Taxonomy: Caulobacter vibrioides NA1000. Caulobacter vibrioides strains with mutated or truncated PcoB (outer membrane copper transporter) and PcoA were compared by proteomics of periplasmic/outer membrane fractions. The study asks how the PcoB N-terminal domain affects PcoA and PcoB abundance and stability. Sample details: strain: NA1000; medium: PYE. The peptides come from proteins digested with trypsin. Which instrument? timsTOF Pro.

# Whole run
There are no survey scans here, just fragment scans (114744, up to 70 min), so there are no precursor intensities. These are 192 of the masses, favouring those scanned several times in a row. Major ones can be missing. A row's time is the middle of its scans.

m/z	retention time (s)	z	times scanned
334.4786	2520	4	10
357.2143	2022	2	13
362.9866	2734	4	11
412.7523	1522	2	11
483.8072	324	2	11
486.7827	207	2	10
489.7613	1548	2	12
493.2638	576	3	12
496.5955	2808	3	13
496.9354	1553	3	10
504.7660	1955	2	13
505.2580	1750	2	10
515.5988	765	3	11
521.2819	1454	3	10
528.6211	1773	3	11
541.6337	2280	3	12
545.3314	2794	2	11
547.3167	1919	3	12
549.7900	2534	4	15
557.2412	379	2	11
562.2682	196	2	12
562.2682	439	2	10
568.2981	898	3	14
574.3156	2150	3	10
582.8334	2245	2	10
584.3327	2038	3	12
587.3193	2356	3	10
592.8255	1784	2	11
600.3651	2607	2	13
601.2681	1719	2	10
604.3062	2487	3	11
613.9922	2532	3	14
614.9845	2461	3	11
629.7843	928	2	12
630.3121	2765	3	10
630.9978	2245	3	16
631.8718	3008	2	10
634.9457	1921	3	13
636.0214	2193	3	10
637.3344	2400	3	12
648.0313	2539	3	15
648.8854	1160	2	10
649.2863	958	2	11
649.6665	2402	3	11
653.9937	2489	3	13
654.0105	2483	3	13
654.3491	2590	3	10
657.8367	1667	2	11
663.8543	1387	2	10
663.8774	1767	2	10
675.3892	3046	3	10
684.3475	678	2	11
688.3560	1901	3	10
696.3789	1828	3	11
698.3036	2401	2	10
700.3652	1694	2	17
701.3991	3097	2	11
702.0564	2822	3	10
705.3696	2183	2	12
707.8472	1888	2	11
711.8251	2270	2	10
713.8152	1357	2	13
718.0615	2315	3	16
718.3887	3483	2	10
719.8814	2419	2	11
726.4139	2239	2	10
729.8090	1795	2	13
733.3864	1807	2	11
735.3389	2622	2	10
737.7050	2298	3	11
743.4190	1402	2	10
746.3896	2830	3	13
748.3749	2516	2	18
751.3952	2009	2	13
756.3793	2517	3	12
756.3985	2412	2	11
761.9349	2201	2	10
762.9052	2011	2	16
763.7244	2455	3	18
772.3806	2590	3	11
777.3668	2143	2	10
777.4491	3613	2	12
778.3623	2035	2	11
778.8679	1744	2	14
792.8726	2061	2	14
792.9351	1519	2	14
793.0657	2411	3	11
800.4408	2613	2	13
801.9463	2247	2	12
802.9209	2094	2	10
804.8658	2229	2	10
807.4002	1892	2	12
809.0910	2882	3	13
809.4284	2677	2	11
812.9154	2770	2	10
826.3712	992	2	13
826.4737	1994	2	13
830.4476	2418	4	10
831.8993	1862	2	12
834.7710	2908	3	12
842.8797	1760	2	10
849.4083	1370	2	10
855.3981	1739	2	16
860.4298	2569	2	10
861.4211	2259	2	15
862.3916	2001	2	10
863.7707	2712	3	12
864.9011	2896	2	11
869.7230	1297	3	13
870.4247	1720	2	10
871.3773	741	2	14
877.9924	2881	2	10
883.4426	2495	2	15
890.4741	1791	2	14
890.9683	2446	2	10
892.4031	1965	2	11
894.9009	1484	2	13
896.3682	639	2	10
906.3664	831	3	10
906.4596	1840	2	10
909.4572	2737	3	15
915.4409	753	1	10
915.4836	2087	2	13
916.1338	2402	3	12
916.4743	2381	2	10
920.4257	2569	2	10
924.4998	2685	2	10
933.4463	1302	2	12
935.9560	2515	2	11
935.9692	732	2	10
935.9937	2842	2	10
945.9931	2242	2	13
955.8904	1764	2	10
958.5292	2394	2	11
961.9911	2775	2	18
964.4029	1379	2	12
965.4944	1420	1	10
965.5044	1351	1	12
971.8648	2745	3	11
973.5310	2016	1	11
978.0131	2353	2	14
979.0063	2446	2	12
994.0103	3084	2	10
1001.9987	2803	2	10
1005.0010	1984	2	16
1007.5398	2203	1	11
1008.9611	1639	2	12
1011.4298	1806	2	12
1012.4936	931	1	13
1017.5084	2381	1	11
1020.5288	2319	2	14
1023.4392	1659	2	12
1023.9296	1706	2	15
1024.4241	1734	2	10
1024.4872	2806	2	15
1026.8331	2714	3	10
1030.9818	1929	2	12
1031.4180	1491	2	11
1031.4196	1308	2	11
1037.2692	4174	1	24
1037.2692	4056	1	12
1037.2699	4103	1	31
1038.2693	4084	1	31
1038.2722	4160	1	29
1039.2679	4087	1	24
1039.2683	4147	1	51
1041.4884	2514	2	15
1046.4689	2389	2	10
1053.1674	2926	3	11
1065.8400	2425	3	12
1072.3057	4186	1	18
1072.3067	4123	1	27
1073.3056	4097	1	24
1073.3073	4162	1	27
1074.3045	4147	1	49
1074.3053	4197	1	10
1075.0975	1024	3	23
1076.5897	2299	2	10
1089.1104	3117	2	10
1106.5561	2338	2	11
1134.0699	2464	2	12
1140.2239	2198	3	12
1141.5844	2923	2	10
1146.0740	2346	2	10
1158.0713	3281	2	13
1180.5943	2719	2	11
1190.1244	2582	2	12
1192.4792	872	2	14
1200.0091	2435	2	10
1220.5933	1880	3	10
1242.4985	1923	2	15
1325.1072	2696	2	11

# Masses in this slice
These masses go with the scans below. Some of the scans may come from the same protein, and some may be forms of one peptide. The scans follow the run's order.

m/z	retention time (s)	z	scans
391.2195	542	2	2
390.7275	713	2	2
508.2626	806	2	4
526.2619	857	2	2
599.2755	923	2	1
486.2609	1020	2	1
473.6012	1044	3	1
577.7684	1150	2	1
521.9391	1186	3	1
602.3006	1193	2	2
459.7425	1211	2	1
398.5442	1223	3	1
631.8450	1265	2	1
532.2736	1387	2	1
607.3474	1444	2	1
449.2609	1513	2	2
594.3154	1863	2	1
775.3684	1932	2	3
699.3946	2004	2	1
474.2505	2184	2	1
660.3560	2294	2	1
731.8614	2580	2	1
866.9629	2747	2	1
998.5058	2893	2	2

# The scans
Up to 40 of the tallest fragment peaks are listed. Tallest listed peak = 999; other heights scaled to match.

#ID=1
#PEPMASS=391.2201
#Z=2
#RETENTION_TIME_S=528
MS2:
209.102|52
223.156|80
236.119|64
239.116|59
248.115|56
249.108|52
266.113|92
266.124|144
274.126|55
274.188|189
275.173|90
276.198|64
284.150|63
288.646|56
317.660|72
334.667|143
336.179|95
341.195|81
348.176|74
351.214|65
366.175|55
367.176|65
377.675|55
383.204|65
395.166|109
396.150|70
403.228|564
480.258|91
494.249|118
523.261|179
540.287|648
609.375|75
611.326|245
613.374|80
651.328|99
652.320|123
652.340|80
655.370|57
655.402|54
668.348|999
Top hit: IGAHEVR [firm, 99%]
Fragment assignments:
274.188 → y(2)
403.228 → y(3)
540.287 → y(4)
611.326 → y(5)
668.348 → y(6)
523.261 → y(4)-NH3
651.328 → y(6)-NH3
209.102 → AH internal
266.124 → GAH internal
366.175 → HEV internal
395.166 → GAHE internal

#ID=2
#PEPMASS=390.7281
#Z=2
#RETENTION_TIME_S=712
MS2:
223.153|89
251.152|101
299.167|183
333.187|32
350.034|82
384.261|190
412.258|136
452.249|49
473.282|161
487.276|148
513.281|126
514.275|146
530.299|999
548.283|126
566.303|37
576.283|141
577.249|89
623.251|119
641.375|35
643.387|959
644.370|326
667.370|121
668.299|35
Top hit: HLGQIGR [good, 95%]
Fragment assignments:
473.282 → y(4)
530.299 → y(5)
643.387 → y(6)
251.152 → b(2)
513.281 → y(5)-NH3
223.153 → a(2)
412.258 → LGQI internal

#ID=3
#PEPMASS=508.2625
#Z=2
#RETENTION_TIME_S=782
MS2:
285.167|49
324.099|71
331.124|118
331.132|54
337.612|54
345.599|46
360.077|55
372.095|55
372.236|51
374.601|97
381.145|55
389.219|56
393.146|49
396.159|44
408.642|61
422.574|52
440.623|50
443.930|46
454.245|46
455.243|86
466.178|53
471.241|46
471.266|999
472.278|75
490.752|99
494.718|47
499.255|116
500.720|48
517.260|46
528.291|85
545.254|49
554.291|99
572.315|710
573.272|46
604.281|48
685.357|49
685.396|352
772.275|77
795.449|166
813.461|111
Top hit: SDQLTPAQR [firm, 99%]
Fragment assignments:
471.266 → y(4)
572.315 → y(5)
685.396 → y(6)
813.461 → y(7)
331.124 → b(3)
545.254 → b(5)
285.167 → y(2)-H2O
795.449 → y(7)-H2O
517.260 → a(5)
499.255 → parent-H2O^2+

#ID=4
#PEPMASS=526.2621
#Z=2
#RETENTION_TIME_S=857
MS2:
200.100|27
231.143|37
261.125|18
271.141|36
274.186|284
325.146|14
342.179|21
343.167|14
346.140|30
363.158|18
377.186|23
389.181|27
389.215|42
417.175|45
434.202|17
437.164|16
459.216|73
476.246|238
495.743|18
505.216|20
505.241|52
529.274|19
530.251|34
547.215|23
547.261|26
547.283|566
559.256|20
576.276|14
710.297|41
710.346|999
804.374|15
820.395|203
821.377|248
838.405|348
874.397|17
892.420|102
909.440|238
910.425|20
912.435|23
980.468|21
Top hit: AAAQYASDVR [firm, 99%]
Fragment assignments:
274.186 → y(2)
389.215 → y(3)
476.246 → y(4)
547.283 → y(5)
710.346 → y(6)
838.405 → y(7)
909.440 → y(8)
980.468 → y(9)
342.179 → b(4)
505.241 → b(5)
576.276 → b(6)
459.216 → y(4)-NH3
529.274 → y(5)-H2O
530.251 → y(5)-NH3
820.395 → y(7)-H2O
821.377 → y(7)-NH3
892.420 → y(8)-NH3
325.146 → b(4)-NH3
559.256 → b(6)-NH3
271.141 → AAQ internal
434.202 → AAQY internal
437.164 → YASD internal

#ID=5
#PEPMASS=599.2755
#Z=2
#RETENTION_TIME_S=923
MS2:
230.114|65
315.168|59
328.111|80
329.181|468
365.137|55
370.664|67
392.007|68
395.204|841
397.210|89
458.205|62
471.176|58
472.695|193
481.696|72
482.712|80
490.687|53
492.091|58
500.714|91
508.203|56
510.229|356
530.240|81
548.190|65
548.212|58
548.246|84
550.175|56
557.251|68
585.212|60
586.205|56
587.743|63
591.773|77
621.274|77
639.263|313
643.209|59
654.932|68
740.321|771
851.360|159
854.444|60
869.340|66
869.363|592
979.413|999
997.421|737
Top hit: SLQETEDGYR [firm, 99%]
Fragment assignments:
395.204 → y(3)
510.229 → y(4)
740.321 → y(6)
370.664 → y(6)^2+
869.363 → y(7)
997.421 → y(8)
329.181 → b(3)
851.360 → y(7)-H2O
979.413 → y(8)-H2O

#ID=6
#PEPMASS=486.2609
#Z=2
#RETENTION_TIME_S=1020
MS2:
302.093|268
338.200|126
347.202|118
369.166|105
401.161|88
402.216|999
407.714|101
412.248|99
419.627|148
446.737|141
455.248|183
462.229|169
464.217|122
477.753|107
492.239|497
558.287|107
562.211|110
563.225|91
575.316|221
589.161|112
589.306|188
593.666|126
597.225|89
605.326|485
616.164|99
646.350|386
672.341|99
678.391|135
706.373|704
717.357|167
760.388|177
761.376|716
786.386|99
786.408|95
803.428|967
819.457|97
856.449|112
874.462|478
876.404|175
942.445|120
Top hit: PAPTLTTDR [firm, 99%]
Fragment assignments:
492.239 → y(4)
605.326 → y(5)
706.373 → y(6)
803.428 → y(7)
402.216 → y(7)^2+
874.462 → y(8)
786.408 → y(7)-NH3
856.449 → y(8)-H2O
477.753 → parent-NH3^2+

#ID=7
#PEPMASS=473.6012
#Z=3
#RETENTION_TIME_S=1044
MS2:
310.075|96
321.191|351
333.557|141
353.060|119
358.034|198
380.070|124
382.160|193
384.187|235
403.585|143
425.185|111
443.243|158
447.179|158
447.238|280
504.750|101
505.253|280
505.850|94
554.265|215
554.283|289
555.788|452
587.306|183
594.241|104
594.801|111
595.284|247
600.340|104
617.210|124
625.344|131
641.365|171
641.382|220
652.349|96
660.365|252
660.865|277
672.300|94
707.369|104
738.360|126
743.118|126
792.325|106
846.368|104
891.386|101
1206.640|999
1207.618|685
Top hit: VLVVDDHPVNRR [firm, 99%]
Fragment assignments:
641.382 → y(5)
321.191 → y(5)^2+
447.238 → y(7)^2+
504.750 → y(8)^2+
554.283 → y(9)^2+
1206.640 → y(10)
660.365 → y(11)^2+
660.865 → y(11)^2+ isotope

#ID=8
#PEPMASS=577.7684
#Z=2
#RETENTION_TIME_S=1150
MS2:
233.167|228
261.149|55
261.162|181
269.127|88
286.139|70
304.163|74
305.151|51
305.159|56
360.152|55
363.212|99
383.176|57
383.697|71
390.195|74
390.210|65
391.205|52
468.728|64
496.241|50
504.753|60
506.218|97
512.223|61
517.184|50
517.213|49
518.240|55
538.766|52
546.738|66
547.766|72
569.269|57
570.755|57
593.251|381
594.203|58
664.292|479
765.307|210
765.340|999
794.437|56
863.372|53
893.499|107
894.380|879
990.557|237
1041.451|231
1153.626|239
Top hit: LFETASSDER [firm, 99%]
Fragment assignments:
304.163 → y(2)
506.218 → y(4)
593.251 → y(5)
664.292 → y(6)
765.340 → y(7)
383.176 → y(7)^2+
894.380 → y(8)
1041.451 → y(9)
261.162 → b(2)
390.210 → b(3)
512.223 → y(9)-H2O^2+
233.167 → a(2)

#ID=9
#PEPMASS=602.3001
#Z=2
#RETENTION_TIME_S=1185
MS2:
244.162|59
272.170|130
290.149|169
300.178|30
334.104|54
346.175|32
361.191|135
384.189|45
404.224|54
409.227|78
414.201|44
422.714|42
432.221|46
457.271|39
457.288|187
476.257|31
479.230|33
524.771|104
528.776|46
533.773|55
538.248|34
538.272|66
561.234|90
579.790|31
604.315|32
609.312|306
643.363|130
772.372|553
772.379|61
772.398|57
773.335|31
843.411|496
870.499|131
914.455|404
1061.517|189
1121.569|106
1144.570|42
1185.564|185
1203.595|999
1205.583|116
Top hit: AAFAAYAEHPR [firm, 99%]
Fragment assignments:
272.170 → y(2)
409.227 → y(3)
538.272 → y(4)
609.312 → y(5)
772.372 → y(6)
843.411 → y(7)
914.455 → y(8)
1061.517 → y(9)
290.149 → b(3)
361.191 → b(4)
432.221 → b(5)
1203.595 → parent

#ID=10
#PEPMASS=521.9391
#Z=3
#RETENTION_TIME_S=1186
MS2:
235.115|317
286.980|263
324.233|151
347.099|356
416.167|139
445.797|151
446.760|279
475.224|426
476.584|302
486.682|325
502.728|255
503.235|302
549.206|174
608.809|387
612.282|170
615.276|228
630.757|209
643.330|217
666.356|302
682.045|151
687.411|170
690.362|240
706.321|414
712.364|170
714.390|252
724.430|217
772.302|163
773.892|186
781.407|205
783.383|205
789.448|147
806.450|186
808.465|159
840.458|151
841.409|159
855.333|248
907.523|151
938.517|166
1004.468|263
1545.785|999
Top hit: HPLLVYTQHGAGDR [good, 90%]
Fragment assignments:
475.224 → y(5)
612.282 → y(6)
1004.468 → y(9)
502.728 → y(9)^2+
608.809 → y(11)^2+
235.115 → b(2)
806.450 → b(7)-H2O

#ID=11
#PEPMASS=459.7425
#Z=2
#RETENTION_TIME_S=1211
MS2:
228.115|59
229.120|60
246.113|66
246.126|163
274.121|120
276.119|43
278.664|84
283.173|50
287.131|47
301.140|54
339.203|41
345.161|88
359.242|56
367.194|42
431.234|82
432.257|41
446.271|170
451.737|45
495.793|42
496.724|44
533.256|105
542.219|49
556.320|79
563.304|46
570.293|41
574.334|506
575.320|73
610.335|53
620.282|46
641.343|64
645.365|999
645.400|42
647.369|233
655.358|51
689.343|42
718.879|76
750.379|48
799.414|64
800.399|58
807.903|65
Top hit: C(+57.02)LAQSLAR [firm, 99%]
Fragment assignments:
359.242 → y(3)
446.271 → y(4)
574.334 → y(5)
645.365 → y(6)
274.121 → b(2)
345.161 → b(3)
556.320 → y(5)-H2O
278.664 → y(5)-H2O^2+
246.126 → a(2)

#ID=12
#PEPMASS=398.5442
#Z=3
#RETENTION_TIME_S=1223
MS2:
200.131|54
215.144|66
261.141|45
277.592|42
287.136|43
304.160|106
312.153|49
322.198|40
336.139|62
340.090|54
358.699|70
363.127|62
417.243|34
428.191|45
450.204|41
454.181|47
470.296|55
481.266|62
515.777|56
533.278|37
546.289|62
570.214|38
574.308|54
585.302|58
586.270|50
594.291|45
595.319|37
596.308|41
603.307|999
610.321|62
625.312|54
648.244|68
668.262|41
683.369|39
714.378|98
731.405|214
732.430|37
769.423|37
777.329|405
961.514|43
Top hit: YADLKGEIER [firm, 99%]
Fragment assignments:
304.160 → y(2)
417.243 → y(3)
546.289 → y(4)
603.307 → y(5)
731.405 → y(6)
515.777 → y(9)^2+
287.136 → y(2)-NH3
585.302 → y(5)-H2O
714.378 → y(6)-NH3

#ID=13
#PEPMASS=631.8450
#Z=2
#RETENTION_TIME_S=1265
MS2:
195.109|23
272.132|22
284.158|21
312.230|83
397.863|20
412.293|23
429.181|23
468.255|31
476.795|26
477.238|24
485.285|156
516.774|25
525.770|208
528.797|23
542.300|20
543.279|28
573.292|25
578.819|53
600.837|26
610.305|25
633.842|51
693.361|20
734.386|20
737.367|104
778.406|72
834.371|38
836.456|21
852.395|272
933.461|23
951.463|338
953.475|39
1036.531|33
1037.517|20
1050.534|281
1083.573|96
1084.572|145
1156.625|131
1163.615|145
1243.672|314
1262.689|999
Top hit: VLVVDDHPVNR [firm, 99%]
Fragment assignments:
485.285 → y(4)
737.367 → y(6)
852.395 → y(7)
951.463 → y(8)
1050.534 → y(9)
525.770 → y(9)^2+
1163.615 → y(10)
312.230 → b(3)
778.406 → b(7)
272.132 → y(2)-NH3
468.255 → y(4)-NH3
933.461 → y(8)-H2O
1262.689 → parent

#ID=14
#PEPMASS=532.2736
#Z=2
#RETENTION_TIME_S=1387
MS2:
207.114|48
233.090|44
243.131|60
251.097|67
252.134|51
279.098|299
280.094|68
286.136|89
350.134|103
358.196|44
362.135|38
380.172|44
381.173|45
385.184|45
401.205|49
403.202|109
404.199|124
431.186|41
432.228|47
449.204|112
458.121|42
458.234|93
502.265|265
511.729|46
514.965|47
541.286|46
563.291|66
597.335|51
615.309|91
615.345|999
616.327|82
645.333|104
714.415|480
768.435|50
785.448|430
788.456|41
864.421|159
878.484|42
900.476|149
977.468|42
Top hit: YDAVITPER [firm, 99%]
Fragment assignments:
502.265 → y(4)
615.345 → y(5)
714.415 → y(6)
785.448 → y(7)
900.476 → y(8)
279.098 → b(2)
350.134 → b(3)
449.204 → b(4)
597.335 → y(5)-H2O

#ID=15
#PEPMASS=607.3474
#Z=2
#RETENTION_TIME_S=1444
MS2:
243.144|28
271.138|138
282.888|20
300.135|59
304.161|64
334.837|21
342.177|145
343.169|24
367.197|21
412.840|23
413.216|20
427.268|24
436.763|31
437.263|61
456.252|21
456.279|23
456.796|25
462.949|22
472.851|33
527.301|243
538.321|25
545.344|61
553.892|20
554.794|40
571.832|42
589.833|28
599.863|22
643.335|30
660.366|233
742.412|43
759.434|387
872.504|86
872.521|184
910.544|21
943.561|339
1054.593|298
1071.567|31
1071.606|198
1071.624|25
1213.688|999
Top hit: AAQAIVDKLER [firm, 99%]
Fragment assignments:
304.161 → y(2)
545.344 → y(4)
660.366 → y(5)
759.434 → y(6)
872.521 → y(7)
436.763 → y(7)^2+
943.561 → y(8)
1071.624 → y(9)
571.832 → y(10)^2+
271.138 → b(3)
342.177 → b(4)
910.544 → b(9)
643.335 → y(5)-NH3
742.412 → y(6)-NH3
1054.593 → y(9)-NH3
527.301 → y(9)-H2O^2+
243.144 → a(3)
1213.688 → parent
456.279 → IVDK internal

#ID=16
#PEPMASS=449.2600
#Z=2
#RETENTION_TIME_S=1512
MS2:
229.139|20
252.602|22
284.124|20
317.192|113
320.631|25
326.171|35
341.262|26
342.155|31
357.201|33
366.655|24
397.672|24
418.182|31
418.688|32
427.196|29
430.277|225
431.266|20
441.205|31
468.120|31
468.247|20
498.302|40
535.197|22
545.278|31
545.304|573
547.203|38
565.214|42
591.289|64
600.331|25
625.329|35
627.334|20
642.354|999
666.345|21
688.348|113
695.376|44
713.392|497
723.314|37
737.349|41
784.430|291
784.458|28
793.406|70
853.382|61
Top hit: LAAPDIAAR [firm, 99%]
Fragment assignments:
317.192 → y(3)
430.277 → y(4)
545.304 → y(5)
642.354 → y(6)
713.392 → y(7)
357.201 → y(7)^2+
784.430 → y(8)
468.247 → b(5)
625.329 → y(6)-NH3
695.376 → y(7)-H2O
284.124 → APD internal
326.171 → PDI internal

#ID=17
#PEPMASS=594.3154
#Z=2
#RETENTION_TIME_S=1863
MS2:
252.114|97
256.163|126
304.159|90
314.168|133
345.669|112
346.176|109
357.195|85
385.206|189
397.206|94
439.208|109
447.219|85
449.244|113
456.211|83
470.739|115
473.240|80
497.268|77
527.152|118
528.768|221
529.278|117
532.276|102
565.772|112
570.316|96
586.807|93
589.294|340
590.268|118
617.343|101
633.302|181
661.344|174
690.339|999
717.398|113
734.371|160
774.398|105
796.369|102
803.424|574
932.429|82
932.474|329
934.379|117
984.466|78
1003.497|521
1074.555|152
Top hit: LAAELTGDLER [firm, 99%]
Fragment assignments:
304.159 → y(2)
532.276 → y(4)
589.294 → y(5)
690.339 → y(6)
345.669 → y(6)^2+
803.424 → y(7)
932.474 → y(8)
1003.497 → y(9)
1074.555 → y(10)
256.163 → b(3)
385.206 → b(4)
528.768 → y(10)-H2O^2+
314.168 → AEL internal

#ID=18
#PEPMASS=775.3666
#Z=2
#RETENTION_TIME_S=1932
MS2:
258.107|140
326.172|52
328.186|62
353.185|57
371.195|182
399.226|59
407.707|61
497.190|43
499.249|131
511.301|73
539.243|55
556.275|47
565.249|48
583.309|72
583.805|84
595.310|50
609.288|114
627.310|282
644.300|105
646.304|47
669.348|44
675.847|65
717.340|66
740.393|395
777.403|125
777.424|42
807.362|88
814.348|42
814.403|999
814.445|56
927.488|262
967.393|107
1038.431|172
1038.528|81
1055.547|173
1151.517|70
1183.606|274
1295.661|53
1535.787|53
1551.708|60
Top hit: VEVALAC(+57.02)YPEAGDR [good, 90%]
Fragment assignments:
644.300 → y(6)
807.362 → y(7)
967.393 → y(8)
1038.431 → y(9)
1151.517 → y(10)
328.186 → b(3)
399.226 → b(4)

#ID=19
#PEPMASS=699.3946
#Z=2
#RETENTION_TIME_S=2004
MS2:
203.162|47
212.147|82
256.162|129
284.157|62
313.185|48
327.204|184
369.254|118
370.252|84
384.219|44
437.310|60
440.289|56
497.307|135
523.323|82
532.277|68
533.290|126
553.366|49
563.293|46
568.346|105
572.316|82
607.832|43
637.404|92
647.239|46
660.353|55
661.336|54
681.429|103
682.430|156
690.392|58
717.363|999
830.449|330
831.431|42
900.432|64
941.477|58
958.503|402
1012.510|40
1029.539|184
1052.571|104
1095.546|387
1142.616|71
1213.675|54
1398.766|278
Top hit: ALALAQLGQSQAAR [firm, 99%]
Fragment assignments:
532.277 → y(5)
660.353 → y(6)
717.363 → y(7)
830.449 → y(8)
958.503 → y(9)
1029.539 → y(10)
1142.616 → y(11)
1213.675 → y(12)
256.162 → b(3)
369.254 → b(4)
440.289 → b(5)
568.346 → b(6)
681.429 → b(7)
941.477 → y(9)-NH3
1012.510 → y(10)-NH3
690.392 → parent-H2O^2+
313.185 → LAQ internal

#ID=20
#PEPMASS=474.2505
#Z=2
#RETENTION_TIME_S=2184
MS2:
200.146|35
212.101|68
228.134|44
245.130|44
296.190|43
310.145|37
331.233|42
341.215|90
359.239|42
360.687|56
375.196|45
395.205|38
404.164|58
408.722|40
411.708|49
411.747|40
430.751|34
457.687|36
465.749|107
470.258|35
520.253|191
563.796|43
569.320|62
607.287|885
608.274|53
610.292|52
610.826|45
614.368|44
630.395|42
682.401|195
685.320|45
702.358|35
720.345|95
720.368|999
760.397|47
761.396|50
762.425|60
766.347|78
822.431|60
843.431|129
Top hit: NLLSVMDR [good, 90%]
Fragment assignments:
520.253 → y(4)
607.287 → y(5)
720.368 → y(6)
360.687 → y(6)^2+
228.134 → b(2)
341.215 → b(3)
702.358 → y(6)-H2O

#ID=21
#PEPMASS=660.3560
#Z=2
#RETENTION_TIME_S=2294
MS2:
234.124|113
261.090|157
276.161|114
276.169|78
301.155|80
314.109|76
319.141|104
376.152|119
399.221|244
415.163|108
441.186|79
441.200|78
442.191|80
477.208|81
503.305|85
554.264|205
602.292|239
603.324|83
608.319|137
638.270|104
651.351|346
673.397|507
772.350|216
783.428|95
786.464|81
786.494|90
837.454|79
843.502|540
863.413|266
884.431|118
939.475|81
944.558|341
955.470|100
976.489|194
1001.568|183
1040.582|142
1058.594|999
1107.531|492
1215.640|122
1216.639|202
Top hit: NFGGTGLGLNITR [firm, 99%]
Fragment assignments:
276.169 → y(2)
673.397 → y(6)
786.494 → y(7)
843.502 → y(8)
944.558 → y(9)
1001.568 → y(10)
1058.594 → y(11)
603.324 → y(12)^2+
319.141 → b(3)
477.208 → b(5)
1040.582 → y(11)-H2O
234.124 → a(2)
651.351 → parent-H2O^2+

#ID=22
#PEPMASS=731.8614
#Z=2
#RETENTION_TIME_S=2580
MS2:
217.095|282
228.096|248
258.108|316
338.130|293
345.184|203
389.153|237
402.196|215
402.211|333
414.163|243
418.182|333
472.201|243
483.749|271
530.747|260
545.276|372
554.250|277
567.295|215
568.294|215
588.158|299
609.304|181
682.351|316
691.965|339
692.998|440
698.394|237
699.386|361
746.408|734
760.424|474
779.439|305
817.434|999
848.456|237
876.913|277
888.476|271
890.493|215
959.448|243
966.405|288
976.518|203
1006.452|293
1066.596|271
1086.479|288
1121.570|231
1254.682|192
Top hit: GVAEMSAALESELR [good, 90%]
Fragment assignments:
746.408 → y(6)
817.434 → y(7)
888.476 → y(8)
959.448 → b(10)
545.276 → y(10)-NH3^2+
609.304 → y(11)-H2O^2+

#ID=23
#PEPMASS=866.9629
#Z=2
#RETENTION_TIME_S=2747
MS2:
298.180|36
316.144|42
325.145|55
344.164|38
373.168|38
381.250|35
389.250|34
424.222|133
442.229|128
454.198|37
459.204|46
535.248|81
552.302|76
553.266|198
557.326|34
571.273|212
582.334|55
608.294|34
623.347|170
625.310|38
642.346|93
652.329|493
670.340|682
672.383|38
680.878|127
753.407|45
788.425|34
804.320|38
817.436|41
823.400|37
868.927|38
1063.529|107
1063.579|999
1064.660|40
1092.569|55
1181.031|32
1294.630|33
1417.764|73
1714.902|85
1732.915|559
Top hit: VESGPTVPETIAYLTR [good, 90%]
Fragment assignments:
389.250 → y(3)
623.347 → y(5)
1063.579 → y(9)
680.878 → y(12)^2+
1417.764 → y(13)
817.436 → y(15)^2+
373.168 → b(4)
571.273 → b(6)
670.340 → b(7)
553.266 → b(6)-H2O
652.329 → b(7)-H2O
1092.569 → b(11)-H2O
642.346 → a(7)
1732.915 → parent

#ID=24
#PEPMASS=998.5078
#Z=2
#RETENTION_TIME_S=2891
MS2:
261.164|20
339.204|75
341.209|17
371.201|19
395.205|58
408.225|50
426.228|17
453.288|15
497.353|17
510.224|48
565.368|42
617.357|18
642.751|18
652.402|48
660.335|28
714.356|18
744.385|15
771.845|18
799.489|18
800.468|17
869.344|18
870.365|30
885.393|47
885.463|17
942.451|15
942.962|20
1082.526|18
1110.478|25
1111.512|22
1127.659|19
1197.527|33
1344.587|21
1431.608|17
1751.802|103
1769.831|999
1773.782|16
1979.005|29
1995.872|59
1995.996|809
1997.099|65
Against scan 5, this peptide measures about 798.46 Da heavier. Shared peaks include that scan's y(3) and y(4). Shifted by that mass: scan 5's b(3) to 1127.659 (b(10) here).
Top hit: LLPLQSFSLQETEDGYR [good, 90%]
Fragment assignments:
395.205 → y(3)
510.224 → y(4)
1197.527 → y(10)
1344.587 → y(11)
1769.831 → y(15)
565.368 → b(5)
652.402 → b(6)
1127.659 → b(10)
771.845 → y(13)-NH3^2+
1751.802 → y(15)-H2O
1995.996 → parent
339.204 → PLQ internal
660.335 → PLQSFS internal

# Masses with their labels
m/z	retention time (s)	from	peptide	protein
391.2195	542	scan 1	IGAHEVR	histidine kinase (A0A0H3CCG2)
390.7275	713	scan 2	HLGQIGR	histidine kinase (A0A0H3CCG2)
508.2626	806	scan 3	SDQLTPAQR	histidine kinase (A0A0H3CCG2)
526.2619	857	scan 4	AAAQYASDVR	panB
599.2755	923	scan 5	SLQETEDGYR	Uncharacterized protein (A0A0H3CB22)
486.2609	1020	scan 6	PAPTLTTDR	Ribosomal-protein-alanine acetyltransferase (A0A0H3C8Q8)
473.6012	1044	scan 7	VLVVDDHPVNRR	histidine kinase (A0A0H3CCG2)
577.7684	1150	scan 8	LFETASSDER	Glycerophosphotransferase-related protein (A0A0H3C7F6)
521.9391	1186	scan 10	HPLLVYTQHGAGDR	Glycerophosphotransferase-related protein (A0A0H3C7F6)
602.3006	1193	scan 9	AAFAAYAEHPR	Glycerophosphotransferase-related protein (A0A0H3C7F6)
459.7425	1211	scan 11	C(+57.02)LAQSLAR	histidine kinase (A0A0H3CCG2)
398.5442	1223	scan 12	YADLKGEIER	panB
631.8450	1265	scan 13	VLVVDDHPVNR	histidine kinase (A0A0H3CCG2)
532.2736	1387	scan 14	YDAVITPER	Glycerophosphotransferase-related protein (A0A0H3C7F6)
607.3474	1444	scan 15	AAQAIVDKLER	Glycerophosphotransferase-related protein (A0A0H3C7F6)
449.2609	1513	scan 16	LAAPDIAAR	panB
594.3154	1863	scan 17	LAAELTGDLER	histidine kinase (A0A0H3CCG2)
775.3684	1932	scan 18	VEVALAC(+57.02)YPEAGDR	histidine kinase (A0A0H3CCG2)
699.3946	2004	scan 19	ALALAQLGQSQAAR	histidine kinase (A0A0H3CCG2)
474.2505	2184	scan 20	NLLSVMDR	histidine kinase (A0A0H3CCG2)
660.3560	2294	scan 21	NFGGTGLGLNITR	histidine kinase (A0A0H3CCG2)
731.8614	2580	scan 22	GVAEMSAALESELR	histidine kinase (A0A0H3CCG2)
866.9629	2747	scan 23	VESGPTVPETIAYLTR	panB
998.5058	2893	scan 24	LLPLQSFSLQETEDGYR	Uncharacterized protein (A0A0H3CB22)

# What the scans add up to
- Scans 1, 2, 3, 7, 11, 13, 17, 18, 19, 20, 21 and 22: 12 peptides of histidine kinase (CCNA_03171, A0A0H3CCG2). These scans cover residues 38-44, 155-161, 168-178, 314-327, 387-400, 492-500, 601-614, 650-662, 720-731 and 826-841 of its 850 residues.
- Scans 4, 12, 16 and 23: 4 peptides of 3-methyl-2-oxobutanoate hydroxymethyltransferase (panB, B8GVL8). These scans cover residues 12-20, 121-136 and 240-259 of its 275 residues.
- Scans 5 and 24: 2 peptides of Uncharacterized protein (CCNA_03216, A0A0H3CB22). These scans cover residues 4-20 of its 66 residues.
- Scans 8, 9, 10, 14 and 15: 5 peptides of Glycerophosphotransferase-related protein (CCNA_01225, A0A0H3C7F6). These scans cover residues 97-105, 117-130, 235-255 and 363-373 of its 375 residues.